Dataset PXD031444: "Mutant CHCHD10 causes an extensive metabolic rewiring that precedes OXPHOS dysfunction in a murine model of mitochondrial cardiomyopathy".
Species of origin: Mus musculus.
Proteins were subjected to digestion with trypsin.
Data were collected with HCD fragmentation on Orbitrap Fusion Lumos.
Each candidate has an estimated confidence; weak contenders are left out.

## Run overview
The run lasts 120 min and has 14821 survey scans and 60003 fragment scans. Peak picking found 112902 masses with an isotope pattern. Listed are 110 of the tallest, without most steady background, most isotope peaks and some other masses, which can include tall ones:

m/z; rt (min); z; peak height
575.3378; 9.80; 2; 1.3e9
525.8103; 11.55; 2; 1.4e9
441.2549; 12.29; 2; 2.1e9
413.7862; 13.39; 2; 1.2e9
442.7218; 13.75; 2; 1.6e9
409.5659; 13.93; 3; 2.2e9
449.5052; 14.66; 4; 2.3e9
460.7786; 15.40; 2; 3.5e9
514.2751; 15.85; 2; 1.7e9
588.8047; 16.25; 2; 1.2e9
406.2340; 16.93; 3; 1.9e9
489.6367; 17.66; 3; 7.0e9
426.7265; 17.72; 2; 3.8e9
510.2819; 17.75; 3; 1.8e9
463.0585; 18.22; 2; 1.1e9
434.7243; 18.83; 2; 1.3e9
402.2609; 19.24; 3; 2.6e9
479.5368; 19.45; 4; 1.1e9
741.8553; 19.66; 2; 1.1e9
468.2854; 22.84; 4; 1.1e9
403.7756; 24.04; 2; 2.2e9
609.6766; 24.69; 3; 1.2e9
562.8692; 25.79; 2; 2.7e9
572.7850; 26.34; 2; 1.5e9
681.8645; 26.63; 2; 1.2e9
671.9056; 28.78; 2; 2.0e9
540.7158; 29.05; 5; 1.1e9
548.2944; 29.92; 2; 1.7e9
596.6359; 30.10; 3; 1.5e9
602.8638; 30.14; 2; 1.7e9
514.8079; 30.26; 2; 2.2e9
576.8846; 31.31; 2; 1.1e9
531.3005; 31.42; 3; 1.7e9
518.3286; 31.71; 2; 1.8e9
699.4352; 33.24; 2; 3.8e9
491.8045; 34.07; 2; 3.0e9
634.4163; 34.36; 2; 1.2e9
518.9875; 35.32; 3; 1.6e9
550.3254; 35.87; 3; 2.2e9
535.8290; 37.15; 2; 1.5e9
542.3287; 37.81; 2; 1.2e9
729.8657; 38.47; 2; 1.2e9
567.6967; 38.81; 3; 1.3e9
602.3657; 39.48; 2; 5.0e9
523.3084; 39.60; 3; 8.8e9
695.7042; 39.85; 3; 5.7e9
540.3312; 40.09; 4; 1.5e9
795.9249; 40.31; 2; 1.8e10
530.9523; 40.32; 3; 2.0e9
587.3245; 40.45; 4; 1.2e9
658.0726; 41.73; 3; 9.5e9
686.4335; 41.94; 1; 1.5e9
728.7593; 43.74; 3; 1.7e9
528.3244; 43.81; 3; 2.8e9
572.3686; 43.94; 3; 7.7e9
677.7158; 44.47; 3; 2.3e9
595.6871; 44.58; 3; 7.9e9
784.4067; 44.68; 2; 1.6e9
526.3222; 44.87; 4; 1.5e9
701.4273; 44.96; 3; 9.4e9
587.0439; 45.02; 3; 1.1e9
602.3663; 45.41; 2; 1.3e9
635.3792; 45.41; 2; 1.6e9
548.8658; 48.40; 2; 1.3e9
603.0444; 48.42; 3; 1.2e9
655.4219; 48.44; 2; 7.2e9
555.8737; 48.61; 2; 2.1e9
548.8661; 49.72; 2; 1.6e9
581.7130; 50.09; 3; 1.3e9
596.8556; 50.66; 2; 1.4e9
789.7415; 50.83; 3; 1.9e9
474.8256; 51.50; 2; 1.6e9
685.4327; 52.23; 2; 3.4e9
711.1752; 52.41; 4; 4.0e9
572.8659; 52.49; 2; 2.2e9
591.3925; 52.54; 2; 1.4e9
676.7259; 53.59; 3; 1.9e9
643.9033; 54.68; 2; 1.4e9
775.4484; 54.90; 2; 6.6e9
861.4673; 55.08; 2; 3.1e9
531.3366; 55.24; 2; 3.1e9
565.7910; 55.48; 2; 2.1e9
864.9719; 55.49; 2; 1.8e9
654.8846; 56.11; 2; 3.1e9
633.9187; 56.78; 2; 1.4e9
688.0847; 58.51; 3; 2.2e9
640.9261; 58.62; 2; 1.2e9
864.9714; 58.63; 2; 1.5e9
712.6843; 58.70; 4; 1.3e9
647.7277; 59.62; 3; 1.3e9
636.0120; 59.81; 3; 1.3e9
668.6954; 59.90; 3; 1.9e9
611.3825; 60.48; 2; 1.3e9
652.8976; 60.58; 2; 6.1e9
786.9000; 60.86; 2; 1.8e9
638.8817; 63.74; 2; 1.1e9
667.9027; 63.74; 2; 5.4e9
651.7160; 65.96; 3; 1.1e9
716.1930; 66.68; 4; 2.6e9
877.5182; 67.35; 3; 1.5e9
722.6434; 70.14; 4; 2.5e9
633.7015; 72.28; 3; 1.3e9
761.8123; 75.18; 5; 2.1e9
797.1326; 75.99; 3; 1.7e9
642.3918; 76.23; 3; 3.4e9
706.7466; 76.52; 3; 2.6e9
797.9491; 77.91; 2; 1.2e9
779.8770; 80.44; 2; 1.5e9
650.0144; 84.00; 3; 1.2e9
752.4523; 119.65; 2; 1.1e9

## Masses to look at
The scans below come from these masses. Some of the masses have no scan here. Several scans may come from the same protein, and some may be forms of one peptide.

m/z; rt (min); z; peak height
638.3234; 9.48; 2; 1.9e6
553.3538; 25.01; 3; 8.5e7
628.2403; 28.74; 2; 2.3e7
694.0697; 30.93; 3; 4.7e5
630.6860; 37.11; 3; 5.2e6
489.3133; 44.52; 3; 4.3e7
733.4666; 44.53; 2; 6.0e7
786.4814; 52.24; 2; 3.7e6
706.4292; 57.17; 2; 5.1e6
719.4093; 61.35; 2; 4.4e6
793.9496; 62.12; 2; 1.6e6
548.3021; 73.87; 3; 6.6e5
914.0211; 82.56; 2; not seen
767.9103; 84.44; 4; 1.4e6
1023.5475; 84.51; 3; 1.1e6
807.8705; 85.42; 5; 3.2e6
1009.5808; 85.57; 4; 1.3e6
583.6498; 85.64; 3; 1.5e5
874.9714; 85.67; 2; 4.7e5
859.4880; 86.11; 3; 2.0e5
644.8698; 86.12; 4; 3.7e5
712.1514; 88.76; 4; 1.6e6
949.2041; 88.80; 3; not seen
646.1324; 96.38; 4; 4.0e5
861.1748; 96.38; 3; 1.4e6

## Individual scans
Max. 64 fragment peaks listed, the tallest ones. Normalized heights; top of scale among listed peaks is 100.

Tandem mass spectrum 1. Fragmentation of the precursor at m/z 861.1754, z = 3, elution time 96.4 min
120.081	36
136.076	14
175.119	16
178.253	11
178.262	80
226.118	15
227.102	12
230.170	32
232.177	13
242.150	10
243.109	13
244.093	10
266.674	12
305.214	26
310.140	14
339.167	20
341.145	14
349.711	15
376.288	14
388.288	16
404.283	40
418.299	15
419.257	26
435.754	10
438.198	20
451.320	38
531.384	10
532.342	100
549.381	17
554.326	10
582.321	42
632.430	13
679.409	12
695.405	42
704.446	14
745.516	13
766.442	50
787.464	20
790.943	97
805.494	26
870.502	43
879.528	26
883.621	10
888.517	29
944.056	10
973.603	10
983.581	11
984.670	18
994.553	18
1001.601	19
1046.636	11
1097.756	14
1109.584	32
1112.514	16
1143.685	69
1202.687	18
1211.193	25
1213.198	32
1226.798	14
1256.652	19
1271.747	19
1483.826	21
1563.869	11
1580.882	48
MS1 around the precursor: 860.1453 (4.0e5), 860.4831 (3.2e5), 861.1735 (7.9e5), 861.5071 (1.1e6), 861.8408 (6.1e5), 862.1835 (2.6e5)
Peptide call: [TMTpro]-NYIALDDFVELTK[TMTpro]K[TMTpro], 0.99
Protein: Wolframin (Wfs1, P56695)
Annotated peaks:
y1 451.320
y2 883.621
y3 984.670
y4 1097.756
y4 2+ 549.381
y5 1226.798
y11 2+ 944.056
b1 419.257
b2 582.321
b3 695.405
b4 766.442
b5 879.528
b6 994.553
b7 1109.584
b8 1256.652
a2 554.326
imm. F 120.081
imm. Y 136.076
tag ion 305.214
Probable second peptide in the scan: [TMTpro]-VQPSATLPPDQPQITGLVLFR, 3+, precursor 861.16. Ions: y1 175.119, b2 532.342, y6 704.446, b5 787.464, y7 805.494, b6 888.517, b7 1001.601, y9 1046.636, y10 1143.685, y11 1271.747, y13 1483.826, y14 1580.882

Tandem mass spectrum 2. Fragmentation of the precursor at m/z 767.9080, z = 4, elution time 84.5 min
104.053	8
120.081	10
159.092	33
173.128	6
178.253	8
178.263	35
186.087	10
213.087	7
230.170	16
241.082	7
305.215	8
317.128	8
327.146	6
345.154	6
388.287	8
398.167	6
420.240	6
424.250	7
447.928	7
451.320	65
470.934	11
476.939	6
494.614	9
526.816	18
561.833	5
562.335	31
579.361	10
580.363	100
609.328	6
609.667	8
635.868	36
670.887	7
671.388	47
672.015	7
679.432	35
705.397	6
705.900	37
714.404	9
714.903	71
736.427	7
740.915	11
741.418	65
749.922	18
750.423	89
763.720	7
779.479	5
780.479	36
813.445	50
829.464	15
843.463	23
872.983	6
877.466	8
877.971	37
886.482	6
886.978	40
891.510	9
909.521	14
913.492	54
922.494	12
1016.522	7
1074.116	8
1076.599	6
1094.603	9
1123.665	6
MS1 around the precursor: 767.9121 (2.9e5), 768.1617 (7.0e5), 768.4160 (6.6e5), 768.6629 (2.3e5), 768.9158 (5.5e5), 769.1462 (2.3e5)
Peptide call: [TMTpro]-DK[TMTpro]AEAFASAWSAMGQETVEK[TMTpro], 0.99
Protein: COMM domain-containing protein 10 (Commd10, Q8JZY2)
Annotated peaks:
y1 451.320
y2 580.363
y3 679.432
y4 780.479
y5 909.521
y7 1094.603
b1 420.240
b4 2+ 526.816
b5 1123.665
b5 2+ 562.335
b6 2+ 635.868
b7 2+ 671.388
b8 2+ 714.903
b9 2+ 750.423
b10 2+ 843.463
b11 2+ 886.978
b12 2+ 922.494
b14 2+ 1016.522
y5-H2O 891.510
y7-H2O 1076.599
b8-H2O 2+ 705.900
b9-H2O 2+ 741.418
b11-H2O 2+ 877.971
b12-H2O 2+ 913.492
GQ internal 186.087
MGQ internal 317.128
SAW-H2O internal 327.146
SAW internal 345.154
imm. M 104.053
imm. F 120.081
imm. W 159.092
tag ion 305.215

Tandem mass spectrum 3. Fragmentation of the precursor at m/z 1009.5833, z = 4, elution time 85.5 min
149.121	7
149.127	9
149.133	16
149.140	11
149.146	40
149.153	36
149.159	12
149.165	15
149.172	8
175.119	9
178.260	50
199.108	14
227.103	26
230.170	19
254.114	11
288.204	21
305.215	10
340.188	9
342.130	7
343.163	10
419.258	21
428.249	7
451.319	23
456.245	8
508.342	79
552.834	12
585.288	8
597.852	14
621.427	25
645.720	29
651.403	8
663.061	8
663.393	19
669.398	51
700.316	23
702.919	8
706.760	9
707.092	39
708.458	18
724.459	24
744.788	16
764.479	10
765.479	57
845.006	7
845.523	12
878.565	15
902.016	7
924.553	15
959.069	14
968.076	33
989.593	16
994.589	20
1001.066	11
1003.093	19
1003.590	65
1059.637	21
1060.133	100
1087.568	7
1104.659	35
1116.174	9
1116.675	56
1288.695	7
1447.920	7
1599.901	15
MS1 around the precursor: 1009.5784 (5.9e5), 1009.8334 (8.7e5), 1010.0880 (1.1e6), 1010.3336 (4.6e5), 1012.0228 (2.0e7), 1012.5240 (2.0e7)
Peptide call: [TMTpro]-K[TMTpro]K[TMTpro]YDLESASAILPSSALEDPELGSLGK[TMTpro], 0.99
Protein: Rab11 family-interacting protein 5 (Rab11fip5, Q6ZQ33)
Annotated peaks:
y1 451.319
y2 508.342
y3 621.427
y4 708.458
y5 765.479
y6 878.565
y8 1104.659
y8 2+ 552.834
b4 1447.920
b4 2+ 724.459
b6 2+ 845.523
b8 2+ 924.553
b9 2+ 968.076
b9 3+ 645.720
b10 2+ 1003.590
b10 3+ 669.398
b11 2+ 1060.133
b11 3+ 707.092
b12 2+ 1116.675
b12 3+ 744.788
y7-H2O 989.593
b9-H2O 2+ 959.069
b10-H2O 2+ 994.589
PE-CO internal 199.108
PE internal 227.103
PEL internal 340.188
EDP internal 342.130
PSSA internal 343.163
PSSAL internal 456.245
PSSALE internal 585.288
tag ion 305.215

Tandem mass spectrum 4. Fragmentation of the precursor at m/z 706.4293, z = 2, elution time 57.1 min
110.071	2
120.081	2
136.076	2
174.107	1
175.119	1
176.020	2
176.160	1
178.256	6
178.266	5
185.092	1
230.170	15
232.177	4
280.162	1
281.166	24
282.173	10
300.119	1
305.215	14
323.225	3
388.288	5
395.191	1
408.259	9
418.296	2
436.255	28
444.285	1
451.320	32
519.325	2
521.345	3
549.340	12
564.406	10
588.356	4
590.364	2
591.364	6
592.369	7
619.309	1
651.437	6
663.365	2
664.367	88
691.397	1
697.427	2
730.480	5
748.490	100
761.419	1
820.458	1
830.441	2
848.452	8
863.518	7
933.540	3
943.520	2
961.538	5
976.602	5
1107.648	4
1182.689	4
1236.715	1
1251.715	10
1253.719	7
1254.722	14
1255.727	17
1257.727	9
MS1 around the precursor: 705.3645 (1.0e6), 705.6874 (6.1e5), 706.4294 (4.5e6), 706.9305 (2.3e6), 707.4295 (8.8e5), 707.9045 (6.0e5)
Peptide call: [TMTpro]-MLDPSIK[TMTpro], 0.99
Protein: Methionine adenosyltransferase 2 subunit beta (Mat2b, Q99LB6)
Annotated peaks:
y1 451.320
y2 564.406
y3 651.437
y4 748.490
y5 863.518
y6 976.602
b1 436.255
b2 549.340
b3 664.367
b4 761.419
b5 848.452
b6 961.538
y4-H2O 730.480
b5-H2O 830.441
b6-H2O 943.520
a1 408.259
a2 521.345
a5 820.458
a6 933.540
prec-H2O 2+ 697.427
PS internal 185.092
DPS internal 300.119
tag ion 305.215

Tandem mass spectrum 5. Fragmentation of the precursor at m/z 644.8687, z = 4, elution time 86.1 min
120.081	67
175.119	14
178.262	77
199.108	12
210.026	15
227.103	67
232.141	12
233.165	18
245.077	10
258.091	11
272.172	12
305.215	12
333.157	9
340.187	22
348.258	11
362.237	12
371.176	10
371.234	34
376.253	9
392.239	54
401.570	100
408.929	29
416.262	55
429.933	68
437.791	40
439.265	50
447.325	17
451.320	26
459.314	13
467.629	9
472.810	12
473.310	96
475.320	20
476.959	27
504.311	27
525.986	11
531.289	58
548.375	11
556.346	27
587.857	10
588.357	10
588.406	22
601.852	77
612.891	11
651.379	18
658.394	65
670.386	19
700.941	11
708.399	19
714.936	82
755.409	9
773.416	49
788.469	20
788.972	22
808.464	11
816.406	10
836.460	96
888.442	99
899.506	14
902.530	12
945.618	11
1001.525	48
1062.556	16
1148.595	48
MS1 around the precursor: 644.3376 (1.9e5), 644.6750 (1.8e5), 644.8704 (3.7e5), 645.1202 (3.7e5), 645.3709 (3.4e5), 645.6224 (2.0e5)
Peptide call: [TMTpro]-K[TMTpro]HAPC[Carbamidomethyl]ILFIDEIDAIGR, 0.99
Protein: Mitochondrial inner membrane m-AAA protease component AFG3L1 (Afg3l1, Q920A7)
Annotated peaks:
y1 175.119
y2 232.141
y4 416.262
y5 531.289
y7 773.416
y8 888.442
y9 1001.525
y10 1148.595
b2 2+ 437.791
b3 945.618
b3 2+ 473.310
b5 2+ 601.852
b5 3+ 401.570
b6 2+ 658.394
b6 3+ 439.265
b7 2+ 714.936
b7 3+ 476.959
b8 2+ 788.469
b8 3+ 525.986
b10 2+ 902.530
y7-H2O 755.409
DE internal 245.077
PC[Carbamidomethyl] internal 258.091
PC[Carbamidomethyl]I internal 371.176
imm. F 120.081
tag ion 305.215
b8 2+ isotope 788.972

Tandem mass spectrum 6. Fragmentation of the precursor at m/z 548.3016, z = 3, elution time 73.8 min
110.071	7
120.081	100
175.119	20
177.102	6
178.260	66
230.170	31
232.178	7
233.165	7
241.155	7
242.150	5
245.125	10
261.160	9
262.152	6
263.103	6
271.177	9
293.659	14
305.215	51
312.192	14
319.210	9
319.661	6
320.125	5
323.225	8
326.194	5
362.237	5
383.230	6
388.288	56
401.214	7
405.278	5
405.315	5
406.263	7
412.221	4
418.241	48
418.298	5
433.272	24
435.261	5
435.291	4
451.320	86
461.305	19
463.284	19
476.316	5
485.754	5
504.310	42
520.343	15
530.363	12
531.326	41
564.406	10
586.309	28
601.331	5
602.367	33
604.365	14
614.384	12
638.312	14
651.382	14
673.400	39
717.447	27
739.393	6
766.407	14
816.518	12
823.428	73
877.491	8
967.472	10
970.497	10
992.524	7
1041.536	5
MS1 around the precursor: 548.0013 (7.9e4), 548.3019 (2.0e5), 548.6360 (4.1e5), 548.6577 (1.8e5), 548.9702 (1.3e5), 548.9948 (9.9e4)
Peptide call: [TMTpro]-QAFDGFAALGVSR, 0.99
Protein: EH domain-binding protein 1-like protein 1 (Ehbp1l1, Q99MS7)
Annotated peaks:
y1 175.119
y2 262.152
y4 418.241
y5 531.326
y6 602.367
y7 673.400
y9 877.491
y10 992.524
b1 433.272
b2 504.310
b3 651.382
b4 766.407
b5 823.428
b6 970.497
b7 1041.536
y2-NH3 245.125
y4-NH3 401.214
a1 405.278
a2 476.316
ALG internal 242.150
FD internal 263.103
FDG internal 320.125
imm. F 120.081
tag ion 305.215

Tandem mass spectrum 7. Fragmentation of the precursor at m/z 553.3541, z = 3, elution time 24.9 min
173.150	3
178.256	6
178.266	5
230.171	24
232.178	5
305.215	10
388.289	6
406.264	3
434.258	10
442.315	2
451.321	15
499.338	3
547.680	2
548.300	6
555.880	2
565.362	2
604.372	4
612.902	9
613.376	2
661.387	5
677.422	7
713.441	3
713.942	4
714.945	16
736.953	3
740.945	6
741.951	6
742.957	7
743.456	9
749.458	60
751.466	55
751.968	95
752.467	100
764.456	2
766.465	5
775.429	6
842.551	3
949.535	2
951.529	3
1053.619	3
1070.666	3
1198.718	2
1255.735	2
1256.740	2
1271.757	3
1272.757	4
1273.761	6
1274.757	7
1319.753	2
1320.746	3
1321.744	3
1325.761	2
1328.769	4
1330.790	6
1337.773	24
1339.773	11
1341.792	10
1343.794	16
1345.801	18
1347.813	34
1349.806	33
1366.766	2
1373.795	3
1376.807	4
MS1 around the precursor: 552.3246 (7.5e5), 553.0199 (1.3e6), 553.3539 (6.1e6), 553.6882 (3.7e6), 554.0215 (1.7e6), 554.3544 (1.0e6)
Peptide call: [TMTpro]-QDLK[TMTpro]GGK[TMTpro], 0.55
Protein: Dual specificity testis-specific protein kinase 2 (Tesk2, Q8VCT9), if the peptide is right
Annotated peaks:
y1 451.321
y3 565.362
y4 2+ 499.338
y5 2+ 555.880
b2 548.300
b3 661.387
b6 2+ 604.372
prec-NH3 3+ 547.680
tag ion 305.215

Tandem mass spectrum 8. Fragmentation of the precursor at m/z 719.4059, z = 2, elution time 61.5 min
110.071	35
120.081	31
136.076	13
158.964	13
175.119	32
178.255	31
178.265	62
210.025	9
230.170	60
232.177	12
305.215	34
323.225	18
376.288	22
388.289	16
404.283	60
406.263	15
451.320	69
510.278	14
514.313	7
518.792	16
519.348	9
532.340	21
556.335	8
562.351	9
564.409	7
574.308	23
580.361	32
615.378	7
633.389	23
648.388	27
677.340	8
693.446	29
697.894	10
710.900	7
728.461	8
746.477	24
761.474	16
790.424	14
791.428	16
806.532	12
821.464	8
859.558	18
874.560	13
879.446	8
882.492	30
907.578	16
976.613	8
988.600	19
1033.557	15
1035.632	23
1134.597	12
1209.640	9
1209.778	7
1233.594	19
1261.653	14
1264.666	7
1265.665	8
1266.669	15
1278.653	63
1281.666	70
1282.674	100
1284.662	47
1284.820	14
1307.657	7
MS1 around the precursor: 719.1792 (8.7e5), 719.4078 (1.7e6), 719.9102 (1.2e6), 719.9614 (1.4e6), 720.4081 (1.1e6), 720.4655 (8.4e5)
Peptide call: [TMTpro]-TLELLTQC[Carbamidomethyl]R, 0.90
Protein: Mitochondrial inner membrane m-AAA protease component AFG3L1 (Afg3l1, Q920A7)
Annotated peaks:
y1 175.119
y5 677.340
y6 790.424
b1 406.263
b2 519.348
b3 648.388
b4 761.474
b5 874.560
prec-NH3 2+ 710.900
tag ion 305.215

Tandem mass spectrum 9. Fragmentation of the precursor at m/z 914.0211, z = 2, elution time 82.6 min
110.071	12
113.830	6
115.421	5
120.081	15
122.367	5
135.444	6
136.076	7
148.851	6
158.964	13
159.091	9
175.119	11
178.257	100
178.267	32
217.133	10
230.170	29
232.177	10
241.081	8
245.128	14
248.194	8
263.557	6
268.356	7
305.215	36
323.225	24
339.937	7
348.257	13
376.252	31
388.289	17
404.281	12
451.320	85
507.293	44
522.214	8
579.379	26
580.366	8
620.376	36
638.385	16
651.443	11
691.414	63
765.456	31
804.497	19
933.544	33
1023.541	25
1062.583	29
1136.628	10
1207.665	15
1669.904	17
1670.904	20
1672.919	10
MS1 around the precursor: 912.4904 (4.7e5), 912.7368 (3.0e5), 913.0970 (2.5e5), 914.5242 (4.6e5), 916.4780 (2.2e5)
Peptide call: [TMTpro]-AMLAIEEWQK[TMTpro], 0.99
Protein: EH domain-binding protein 1-like protein 1 (Ehbp1l1, Q99MS7)
Annotated peaks:
y1 451.320
y2 579.379
y3 765.456
y5 1023.541
y6 1136.628
y7 1207.665
b1 376.252
b2 507.293
b3 620.376
b4 691.414
b5 804.497
b6 933.544
b7 1062.583
a1 348.257
imm. W 159.091
tag ion 305.215

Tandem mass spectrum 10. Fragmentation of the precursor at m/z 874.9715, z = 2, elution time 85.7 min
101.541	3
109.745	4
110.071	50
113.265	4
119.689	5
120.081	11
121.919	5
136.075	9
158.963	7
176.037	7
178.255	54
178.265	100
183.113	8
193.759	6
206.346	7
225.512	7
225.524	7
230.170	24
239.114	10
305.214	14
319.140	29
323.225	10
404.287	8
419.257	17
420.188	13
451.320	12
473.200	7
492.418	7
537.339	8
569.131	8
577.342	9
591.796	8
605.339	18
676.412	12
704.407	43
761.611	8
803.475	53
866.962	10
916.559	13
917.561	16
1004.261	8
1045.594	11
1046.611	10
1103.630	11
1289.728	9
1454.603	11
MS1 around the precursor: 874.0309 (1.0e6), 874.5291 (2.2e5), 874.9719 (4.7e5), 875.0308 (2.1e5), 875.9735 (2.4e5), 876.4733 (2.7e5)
Peptide call: [TMTpro]-NWVVLEGLNTHY, 0.99
Protein: Large ribosomal subunit protein uL24m (Mrpl24, Q9CQ06)
Annotated peaks:
y2 319.140
y3 420.188
b1 419.257
b2 605.339
b3 704.407
b4 803.475
b5 916.559
b6 1045.594
a2 577.342
a3 676.412
imm. H 110.071
imm. Y 136.075
tag ion 305.214

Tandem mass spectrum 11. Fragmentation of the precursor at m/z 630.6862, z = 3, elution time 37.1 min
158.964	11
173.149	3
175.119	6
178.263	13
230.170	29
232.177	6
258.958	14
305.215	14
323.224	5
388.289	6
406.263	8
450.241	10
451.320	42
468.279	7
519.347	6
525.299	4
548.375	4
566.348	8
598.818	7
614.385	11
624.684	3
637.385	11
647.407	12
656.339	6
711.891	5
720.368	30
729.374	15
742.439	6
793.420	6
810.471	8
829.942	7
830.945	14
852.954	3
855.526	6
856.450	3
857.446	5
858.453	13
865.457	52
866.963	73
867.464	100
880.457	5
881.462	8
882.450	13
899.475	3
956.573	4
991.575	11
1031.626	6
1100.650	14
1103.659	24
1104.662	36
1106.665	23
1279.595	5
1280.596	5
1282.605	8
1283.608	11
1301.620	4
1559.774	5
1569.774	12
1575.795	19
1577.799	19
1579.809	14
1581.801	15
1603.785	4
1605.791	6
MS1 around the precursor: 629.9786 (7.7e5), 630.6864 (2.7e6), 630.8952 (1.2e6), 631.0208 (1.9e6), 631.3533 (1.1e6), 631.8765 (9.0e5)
Peptide call: [TMTpro]-YGMSRPGSIADK[TMTpro], 0.99
Protein: Large ribosomal subunit protein uL24m (Mrpl24, Q9CQ06)
Annotated peaks:
y1 451.320
y2 566.348
y3 637.385
y7 991.575
y11 2+ 711.891
b1 468.279
b2 525.299
b3 656.339
b5 899.475
b5 2+ 450.241
b11 2+ 720.368
b5-H2O 881.462
b5-NH3 882.450
prec-H2O 3+ 624.684
tag ion 305.215

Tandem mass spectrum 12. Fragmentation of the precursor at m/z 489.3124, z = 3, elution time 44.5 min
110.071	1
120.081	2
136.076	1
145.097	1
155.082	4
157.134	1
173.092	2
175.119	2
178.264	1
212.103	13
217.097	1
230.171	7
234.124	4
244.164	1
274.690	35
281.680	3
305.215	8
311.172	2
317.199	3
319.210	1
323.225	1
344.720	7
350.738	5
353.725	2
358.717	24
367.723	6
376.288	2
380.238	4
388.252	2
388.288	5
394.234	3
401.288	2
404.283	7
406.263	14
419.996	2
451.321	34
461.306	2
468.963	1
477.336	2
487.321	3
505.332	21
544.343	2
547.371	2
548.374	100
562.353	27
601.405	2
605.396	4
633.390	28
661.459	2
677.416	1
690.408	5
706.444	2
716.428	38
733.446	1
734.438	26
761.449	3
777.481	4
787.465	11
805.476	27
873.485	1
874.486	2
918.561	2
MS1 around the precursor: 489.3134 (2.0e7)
Peptide call: [TMTpro]-TVGATALPK[TMTpro], 0.99
Protein: T-complex protein 1 subunit theta (Cct8, P42932)
Annotated peaks:
y1 451.321
y2 548.374
y2 2+ 274.690
y3 661.459
b1 406.263
b2 505.332
b3 562.353
b4 633.390
b5 734.438
b6 805.476
b7 918.561
b2-H2O 487.321
b3-H2O 544.343
b5-H2O 716.428
b6-H2O 787.465
a2 477.336
a4 605.396
a5 706.444
a6 777.481
AT-CO internal 145.097
AT-H2O internal 155.082
AT internal 173.092
tag ion 305.215

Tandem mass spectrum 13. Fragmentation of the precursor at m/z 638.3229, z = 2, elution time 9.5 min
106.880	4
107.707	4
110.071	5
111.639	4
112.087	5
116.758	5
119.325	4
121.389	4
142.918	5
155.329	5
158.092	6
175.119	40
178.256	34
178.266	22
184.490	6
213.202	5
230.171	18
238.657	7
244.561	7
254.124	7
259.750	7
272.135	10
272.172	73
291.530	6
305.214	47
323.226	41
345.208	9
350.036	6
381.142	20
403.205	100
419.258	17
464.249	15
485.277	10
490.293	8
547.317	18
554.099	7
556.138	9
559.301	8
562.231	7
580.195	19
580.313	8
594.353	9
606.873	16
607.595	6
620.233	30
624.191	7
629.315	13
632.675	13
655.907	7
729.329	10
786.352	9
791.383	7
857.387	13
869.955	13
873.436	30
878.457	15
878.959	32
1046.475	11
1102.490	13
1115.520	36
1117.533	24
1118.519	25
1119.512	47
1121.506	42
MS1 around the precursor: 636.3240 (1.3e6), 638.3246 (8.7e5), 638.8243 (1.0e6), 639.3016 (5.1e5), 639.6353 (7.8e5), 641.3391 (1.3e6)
Peptide call: [TMTpro]-NAGPGGDGGNR, 0.99
Protein: Mitochondrial inner membrane m-AAA protease component AFG3L1 (Afg3l1, Q920A7)
Annotated peaks:
y1 175.119
y4 403.205
y8 729.329
y9 786.352
y10 857.387
b1 419.258
b2 490.293
b3 547.317
b7 873.436
y1-NH3 158.092
y2-NH3 272.135
prec-H2O 2+ 629.315
imm. R-NH3 112.087
tag ion 305.214

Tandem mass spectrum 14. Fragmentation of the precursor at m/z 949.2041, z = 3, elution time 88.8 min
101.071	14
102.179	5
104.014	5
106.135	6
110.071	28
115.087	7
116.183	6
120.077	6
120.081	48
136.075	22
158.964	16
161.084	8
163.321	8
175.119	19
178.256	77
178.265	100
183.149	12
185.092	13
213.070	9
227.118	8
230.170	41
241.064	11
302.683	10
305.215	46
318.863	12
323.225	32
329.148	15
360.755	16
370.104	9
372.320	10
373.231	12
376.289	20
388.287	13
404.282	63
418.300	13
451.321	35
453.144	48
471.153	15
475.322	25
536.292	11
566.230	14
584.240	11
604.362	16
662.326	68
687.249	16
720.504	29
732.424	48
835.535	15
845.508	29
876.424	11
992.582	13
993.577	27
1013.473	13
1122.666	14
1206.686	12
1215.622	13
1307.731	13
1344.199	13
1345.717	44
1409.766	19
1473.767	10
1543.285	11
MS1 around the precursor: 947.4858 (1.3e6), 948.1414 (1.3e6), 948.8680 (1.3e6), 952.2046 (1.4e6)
Peptide call: [TMTpro]-VAEQLFFGQITTGAQDDLRK[TMTpro], 0.90
Protein: Mitochondrial inner membrane m-AAA protease component AFG3L1 (Afg3l1, Q920A7)
Annotated peaks:
y1 451.321
y3 720.504
y3 2+ 360.755
y4 835.535
y8 1206.686
y9 1307.731
b1 404.282
b2 475.322
b3 604.362
b4 732.424
b5 845.508
b6 992.582
a1 376.289
AEQ internal 329.148
QLFF internal 536.292
imm. Q 101.071
imm. F 120.081
tag ion 305.215

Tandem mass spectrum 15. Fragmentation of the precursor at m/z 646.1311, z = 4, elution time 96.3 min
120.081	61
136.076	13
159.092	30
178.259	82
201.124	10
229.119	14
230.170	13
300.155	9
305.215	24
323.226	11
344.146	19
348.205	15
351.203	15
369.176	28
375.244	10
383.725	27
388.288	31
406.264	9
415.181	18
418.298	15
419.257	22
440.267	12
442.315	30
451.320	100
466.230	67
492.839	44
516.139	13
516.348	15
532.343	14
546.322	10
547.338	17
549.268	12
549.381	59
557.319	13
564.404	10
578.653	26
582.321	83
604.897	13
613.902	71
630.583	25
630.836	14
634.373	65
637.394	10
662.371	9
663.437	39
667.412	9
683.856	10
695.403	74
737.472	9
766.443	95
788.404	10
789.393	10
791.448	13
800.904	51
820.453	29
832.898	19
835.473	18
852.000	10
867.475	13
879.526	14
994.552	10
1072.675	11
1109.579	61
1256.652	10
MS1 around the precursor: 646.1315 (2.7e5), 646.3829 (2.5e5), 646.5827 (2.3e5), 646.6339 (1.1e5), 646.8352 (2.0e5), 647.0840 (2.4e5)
Same neutral mass as scan 1, in a different charge state and at about the same time. The peaks in common include that scan's b3, b4, b5, b6, b7, b8, y1 and y4 2+.
Peptide call: [TMTpro]-NYIALDDFVELTK[TMTpro]K[TMTpro], 0.99
Protein: Wolframin (Wfs1, P56695)
Annotated peaks:
y1 451.320
y2 2+ 442.315
y3 2+ 492.839
y4 2+ 549.381
y5 2+ 613.902
y6 2+ 663.437
y9 2+ 852.000
b1 419.257
b2 582.321
b3 695.403
b4 766.443
b5 879.526
b6 994.552
b7 1109.579
b8 1256.652
y5-H2O 2+ 604.897
LD-CO internal 201.124
LD internal 229.119
ALD internal 300.155
LDD internal 344.146
ALDD internal 415.181
imm. F 120.081
imm. Y 136.076
tag ion 305.215

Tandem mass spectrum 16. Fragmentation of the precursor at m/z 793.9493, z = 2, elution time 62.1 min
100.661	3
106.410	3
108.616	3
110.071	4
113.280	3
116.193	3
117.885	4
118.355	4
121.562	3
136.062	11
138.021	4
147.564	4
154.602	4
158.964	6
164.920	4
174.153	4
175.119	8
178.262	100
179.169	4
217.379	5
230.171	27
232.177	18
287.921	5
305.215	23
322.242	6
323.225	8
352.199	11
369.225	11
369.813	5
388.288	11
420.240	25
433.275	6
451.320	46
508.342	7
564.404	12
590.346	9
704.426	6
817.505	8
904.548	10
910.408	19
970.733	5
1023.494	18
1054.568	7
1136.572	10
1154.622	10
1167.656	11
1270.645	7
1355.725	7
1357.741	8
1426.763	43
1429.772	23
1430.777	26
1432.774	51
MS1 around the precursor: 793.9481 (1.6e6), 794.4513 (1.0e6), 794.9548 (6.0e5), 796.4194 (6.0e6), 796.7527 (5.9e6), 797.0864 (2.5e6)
Peptide call: [TMTpro]-DLGC[Carbamidomethyl]C[Carbamidomethyl]LLK[TMTpro], 0.98
Protein: Sphingomyelin phosphodiesterase 2 (Smpd2, O70572)
Annotated peaks:
y1 451.320
y2 564.404
y6 1054.568
y7 1167.656
b1 420.240
b3 590.346
b5 910.408
b6 1023.494
b7 1136.572
tag ion 305.215

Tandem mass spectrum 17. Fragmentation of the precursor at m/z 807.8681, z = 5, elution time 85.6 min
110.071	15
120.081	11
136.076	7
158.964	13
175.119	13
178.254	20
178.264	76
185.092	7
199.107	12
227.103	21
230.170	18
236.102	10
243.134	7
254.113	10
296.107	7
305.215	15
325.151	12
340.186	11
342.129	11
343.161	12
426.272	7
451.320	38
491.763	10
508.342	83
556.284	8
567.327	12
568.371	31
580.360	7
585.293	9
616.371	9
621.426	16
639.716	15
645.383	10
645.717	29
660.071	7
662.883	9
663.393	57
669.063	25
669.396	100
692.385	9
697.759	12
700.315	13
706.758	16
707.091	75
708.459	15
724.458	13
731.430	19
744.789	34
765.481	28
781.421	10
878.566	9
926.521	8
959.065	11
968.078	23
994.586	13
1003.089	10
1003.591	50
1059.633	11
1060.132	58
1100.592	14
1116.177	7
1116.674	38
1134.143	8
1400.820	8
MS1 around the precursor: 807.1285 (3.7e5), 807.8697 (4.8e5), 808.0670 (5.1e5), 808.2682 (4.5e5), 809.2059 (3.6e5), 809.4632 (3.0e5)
Same neutral mass as scan 3, in a different charge state and at about the same time. Shared peaks include that scan's b12 2+, b12 3+, y1, y2, y3, y4, y5 and y6.
Peptide call: [TMTpro]-K[TMTpro]K[TMTpro]YDLESASAILPSSALEDPELGSLGK[TMTpro], 0.90
Protein: Rab11 family-interacting protein 5 (Rab11fip5, Q6ZQ33)
Annotated peaks:
y1 451.320
y2 508.342
y3 621.426
y4 708.459
y5 765.481
y6 878.566
b4 2+ 724.458
b9 2+ 968.078
b9 3+ 645.717
b10 2+ 1003.591
b10 3+ 669.396
b11 2+ 1060.132
b11 3+ 707.091
b12 2+ 1116.674
b12 3+ 744.789
b9-H2O 2+ 959.065
b10-H2O 2+ 994.586
PS internal 185.092
PE-CO internal 199.107
PE internal 227.103
LE internal 243.134
PEL internal 340.186
EDP internal 342.129
PSSA internal 343.161
imm. Y 136.076
tag ion 305.215

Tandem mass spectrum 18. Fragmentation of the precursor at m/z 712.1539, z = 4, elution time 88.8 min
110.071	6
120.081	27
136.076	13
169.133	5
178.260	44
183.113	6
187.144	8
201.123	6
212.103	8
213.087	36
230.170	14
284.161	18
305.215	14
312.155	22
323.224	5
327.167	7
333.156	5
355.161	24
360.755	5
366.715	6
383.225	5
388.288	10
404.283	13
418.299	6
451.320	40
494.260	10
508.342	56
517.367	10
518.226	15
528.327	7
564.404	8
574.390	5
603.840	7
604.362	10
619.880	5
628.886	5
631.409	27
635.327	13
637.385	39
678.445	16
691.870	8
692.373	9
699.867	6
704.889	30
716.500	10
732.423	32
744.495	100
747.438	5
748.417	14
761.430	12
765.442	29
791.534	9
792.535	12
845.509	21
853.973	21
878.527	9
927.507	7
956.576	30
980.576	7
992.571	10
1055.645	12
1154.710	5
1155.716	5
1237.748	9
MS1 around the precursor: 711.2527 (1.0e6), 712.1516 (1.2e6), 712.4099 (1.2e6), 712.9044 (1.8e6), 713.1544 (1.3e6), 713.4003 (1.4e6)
Same neutral mass as scan 14, in a different charge state and at about the same time. Shared peaks include scan 14's b1, b3, b4, b5, b6, y1 and y3 2+.
Peptide call: [TMTpro]-VAEQLFFGQITTGAQDDLRK[TMTpro], 0.90
Protein: Mitochondrial inner membrane m-AAA protease component AFG3L1 (Afg3l1, Q920A7)
Annotated peaks:
y1 451.320
y3 2+ 360.755
y8 2+ 603.840
y10 2+ 704.889
y11 2+ 761.430
y13 2+ 853.973
y14 2+ 927.507
b1 404.283
b3 604.362
b4 732.423
b5 845.509
b6 992.571
FGQ internal 333.156
imm. F 120.081
tag ion 305.215

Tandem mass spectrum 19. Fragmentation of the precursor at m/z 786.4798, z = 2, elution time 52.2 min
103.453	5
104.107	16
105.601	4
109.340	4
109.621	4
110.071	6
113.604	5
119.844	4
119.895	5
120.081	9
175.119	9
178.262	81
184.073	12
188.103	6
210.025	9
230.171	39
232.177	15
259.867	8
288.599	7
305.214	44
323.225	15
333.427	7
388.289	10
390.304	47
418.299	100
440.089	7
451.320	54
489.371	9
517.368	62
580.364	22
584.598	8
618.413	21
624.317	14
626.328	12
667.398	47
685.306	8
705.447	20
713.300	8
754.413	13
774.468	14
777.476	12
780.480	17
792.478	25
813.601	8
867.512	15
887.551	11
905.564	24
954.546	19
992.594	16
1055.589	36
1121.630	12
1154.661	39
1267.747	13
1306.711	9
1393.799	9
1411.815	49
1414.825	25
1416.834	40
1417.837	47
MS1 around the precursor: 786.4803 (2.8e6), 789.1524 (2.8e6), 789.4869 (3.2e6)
Peptide call: [TMTpro]-IVTSSLSEK[TMTpro], 0.99
Protein: 3222402P14Rik protein (Ppp2r3a, B2RXC8)
Annotated peaks:
y1 451.320
y2 580.364
y3 667.398
y4 780.480
y5 867.512
y6 954.546
y7 1055.589
y8 1154.661
b1 418.299
b2 517.368
b3 618.413
b4 705.447
b5 792.478
b6 905.564
b7 992.594
b8 1121.630
b5-H2O 774.468
b6-H2O 887.551
a1 390.304
a2 489.371
prec-H2O 2+ 777.476
tag ion 305.214

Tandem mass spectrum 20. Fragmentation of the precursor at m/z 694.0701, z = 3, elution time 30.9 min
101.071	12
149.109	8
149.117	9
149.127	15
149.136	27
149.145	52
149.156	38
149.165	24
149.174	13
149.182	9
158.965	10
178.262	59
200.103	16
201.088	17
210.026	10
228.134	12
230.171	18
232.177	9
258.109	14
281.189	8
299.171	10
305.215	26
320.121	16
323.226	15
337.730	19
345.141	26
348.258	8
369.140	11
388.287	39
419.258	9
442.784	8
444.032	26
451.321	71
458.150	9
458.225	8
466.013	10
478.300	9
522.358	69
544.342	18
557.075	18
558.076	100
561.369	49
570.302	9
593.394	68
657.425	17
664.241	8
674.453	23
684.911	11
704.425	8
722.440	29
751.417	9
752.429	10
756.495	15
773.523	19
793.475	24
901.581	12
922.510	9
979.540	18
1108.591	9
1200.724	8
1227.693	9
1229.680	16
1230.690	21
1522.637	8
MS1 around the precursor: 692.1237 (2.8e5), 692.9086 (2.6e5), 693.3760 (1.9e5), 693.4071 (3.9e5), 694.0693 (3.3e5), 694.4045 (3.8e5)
Peptide call: QK[TMTpro]IVQAEGEAEAAK[TMTpro], 0.99
Protein: Prohibitin-2 (Phb2, O35129)
Annotated peaks:
y1 451.321
y2 522.358
y3 593.394
y4 722.440
y5 793.475
y6 922.510
y7 979.540
y8 1108.591
b2 561.369
b2 2+ 281.189
b3 674.453
b3 2+ 337.730
b4 773.523
b5 901.581
y4-H2O 704.425
y12-H2O 2+ 751.417
b2-NH3 544.342
b3-NH3 657.425
b4-NH3 756.495
b5-NH3 2+ 442.784
b6-NH3 2+ 478.300
a1 101.071
AEG internal 258.109
VQA internal 299.171
tag ion 305.215

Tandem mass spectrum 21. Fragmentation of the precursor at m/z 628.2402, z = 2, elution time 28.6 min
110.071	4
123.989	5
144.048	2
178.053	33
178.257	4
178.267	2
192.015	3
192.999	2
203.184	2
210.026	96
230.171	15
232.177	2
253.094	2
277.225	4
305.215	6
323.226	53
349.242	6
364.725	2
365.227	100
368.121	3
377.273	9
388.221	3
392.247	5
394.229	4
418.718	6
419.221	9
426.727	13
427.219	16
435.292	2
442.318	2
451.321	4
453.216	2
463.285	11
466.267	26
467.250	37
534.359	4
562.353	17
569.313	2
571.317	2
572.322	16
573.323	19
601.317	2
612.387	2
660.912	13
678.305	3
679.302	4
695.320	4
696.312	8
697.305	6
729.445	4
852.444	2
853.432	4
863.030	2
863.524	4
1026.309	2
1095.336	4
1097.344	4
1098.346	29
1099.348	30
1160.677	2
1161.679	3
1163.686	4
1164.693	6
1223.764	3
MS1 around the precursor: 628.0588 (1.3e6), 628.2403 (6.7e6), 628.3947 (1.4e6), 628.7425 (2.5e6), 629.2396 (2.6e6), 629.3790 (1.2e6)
Peptide call: no confident match

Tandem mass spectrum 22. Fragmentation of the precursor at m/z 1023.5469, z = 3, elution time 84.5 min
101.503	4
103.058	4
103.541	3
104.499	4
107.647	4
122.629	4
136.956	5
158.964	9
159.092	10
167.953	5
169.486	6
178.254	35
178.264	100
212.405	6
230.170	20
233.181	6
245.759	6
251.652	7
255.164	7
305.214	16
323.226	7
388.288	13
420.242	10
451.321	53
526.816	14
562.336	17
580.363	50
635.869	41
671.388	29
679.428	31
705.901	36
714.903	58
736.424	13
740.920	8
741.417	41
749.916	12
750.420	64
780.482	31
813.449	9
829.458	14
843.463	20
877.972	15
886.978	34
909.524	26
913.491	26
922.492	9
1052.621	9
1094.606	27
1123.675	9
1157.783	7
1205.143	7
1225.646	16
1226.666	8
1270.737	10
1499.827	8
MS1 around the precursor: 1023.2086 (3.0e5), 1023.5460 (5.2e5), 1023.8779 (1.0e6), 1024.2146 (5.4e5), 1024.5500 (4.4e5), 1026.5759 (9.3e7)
The same neutral mass as scan 2, at another charge and at about the same time. The peaks in common include that scan's b11 2+, b12 2+, y1, y2, y3, y4, y5 and y7.
Peptide call: [TMTpro]-DK[TMTpro]AEAFASAWSAMGQETVEK[TMTpro], 0.99
Protein: COMM domain-containing protein 10 (Commd10, Q8JZY2)
Annotated peaks:
y1 451.321
y2 580.363
y3 679.428
y4 780.482
y5 909.524
y7 1094.606
y8 1225.646
b1 420.242
b4 1052.621
b4 2+ 526.816
b5 1123.675
b5 2+ 562.336
b6 1270.737
b6 2+ 635.869
b7 2+ 671.388
b8 2+ 714.903
b9 1499.827
b9 2+ 750.420
b10 2+ 843.463
b11 2+ 886.978
b12 2+ 922.492
b8-H2O 2+ 705.901
b9-H2O 2+ 741.417
b11-H2O 2+ 877.972
b12-H2O 2+ 913.491
imm. W 159.092
tag ion 305.214

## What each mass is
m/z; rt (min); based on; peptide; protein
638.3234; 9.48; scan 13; [TMTpro]-NAGPGGDGGNR; Afg3l1
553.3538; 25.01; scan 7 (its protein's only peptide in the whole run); [TMTpro]-QDLK[TMTpro]GGK[TMTpro] (uncertain); Tesk2, if the peptide is right (rests on one peptide)
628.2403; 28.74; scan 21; not assigned; -
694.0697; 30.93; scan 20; QK[TMTpro]IVQAEGEAEAAK[TMTpro]; Phb2
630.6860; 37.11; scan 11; [TMTpro]-YGMSRPGSIADK[TMTpro]; Mrpl24
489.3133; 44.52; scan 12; [TMTpro]-TVGATALPK[TMTpro]; Cct8
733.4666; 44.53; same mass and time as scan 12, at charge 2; [TMTpro]-TVGATALPK[TMTpro]; Cct8
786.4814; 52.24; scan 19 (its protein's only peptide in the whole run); [TMTpro]-IVTSSLSEK[TMTpro]; Ppp2r3a (rests on one peptide)
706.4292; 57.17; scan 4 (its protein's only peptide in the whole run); [TMTpro]-MLDPSIK[TMTpro]; Mat2b (rests on one peptide)
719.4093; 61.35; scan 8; [TMTpro]-TLELLTQC[Carbamidomethyl]R; Afg3l1
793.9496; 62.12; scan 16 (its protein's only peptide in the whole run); [TMTpro]-DLGC[Carbamidomethyl]C[Carbamidomethyl]LLK[TMTpro]; Smpd2 (rests on one peptide)
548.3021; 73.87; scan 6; [TMTpro]-QAFDGFAALGVSR; Ehbp1l1
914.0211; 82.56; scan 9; [TMTpro]-AMLAIEEWQK[TMTpro]; Ehbp1l1
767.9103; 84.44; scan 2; [TMTpro]-DK[TMTpro]AEAFASAWSAMGQETVEK[TMTpro]; Commd10
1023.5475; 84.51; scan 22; [TMTpro]-DK[TMTpro]AEAFASAWSAMGQETVEK[TMTpro]; Commd10
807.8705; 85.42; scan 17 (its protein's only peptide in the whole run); [TMTpro]-K[TMTpro]K[TMTpro]YDLESASAILPSSALEDPELGSLGK[TMTpro]; Rab11fip5 (rests on one peptide)
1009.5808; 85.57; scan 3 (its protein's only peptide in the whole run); [TMTpro]-K[TMTpro]K[TMTpro]YDLESASAILPSSALEDPELGSLGK[TMTpro]; Rab11fip5 (rests on one peptide)
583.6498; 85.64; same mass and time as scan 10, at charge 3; [TMTpro]-NWVVLEGLNTHY; Mrpl24
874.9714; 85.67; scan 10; [TMTpro]-NWVVLEGLNTHY; Mrpl24
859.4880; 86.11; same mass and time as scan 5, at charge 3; [TMTpro]-K[TMTpro]HAPC[Carbamidomethyl]ILFIDEIDAIGR; Afg3l1
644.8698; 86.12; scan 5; [TMTpro]-K[TMTpro]HAPC[Carbamidomethyl]ILFIDEIDAIGR; Afg3l1
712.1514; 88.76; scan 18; [TMTpro]-VAEQLFFGQITTGAQDDLRK[TMTpro]; Afg3l1
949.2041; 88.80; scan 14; [TMTpro]-VAEQLFFGQITTGAQDDLRK[TMTpro]; Afg3l1
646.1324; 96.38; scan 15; [TMTpro]-NYIALDDFVELTK[TMTpro]K[TMTpro]; Wfs1
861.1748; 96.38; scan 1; [TMTpro]-NYIALDDFVELTK[TMTpro]K[TMTpro]; Wfs1

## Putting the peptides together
- Scans 5, 8, 13, 14 and 18: 4 peptides of Mitochondrial inner membrane m-AAA protease component AFG3L1 (Afg3l1, Q920A7). These scans cover residues 104-114, 390-406, 625-644 and 704-712 of its 789 residues.
- Scans 6 and 9: 2 peptides of EH domain-binding protein 1-like protein 1 (Ehbp1l1, Q99MS7). These scans cover residues 1274-1286 and 1640-1649 of its 1716 residues.
- Scans 10 and 11: 2 peptides of Large ribosomal subunit protein uL24m (Mrpl24, Q9CQ06). These scans cover residues 21-32 and 84-95 of its 216 residues.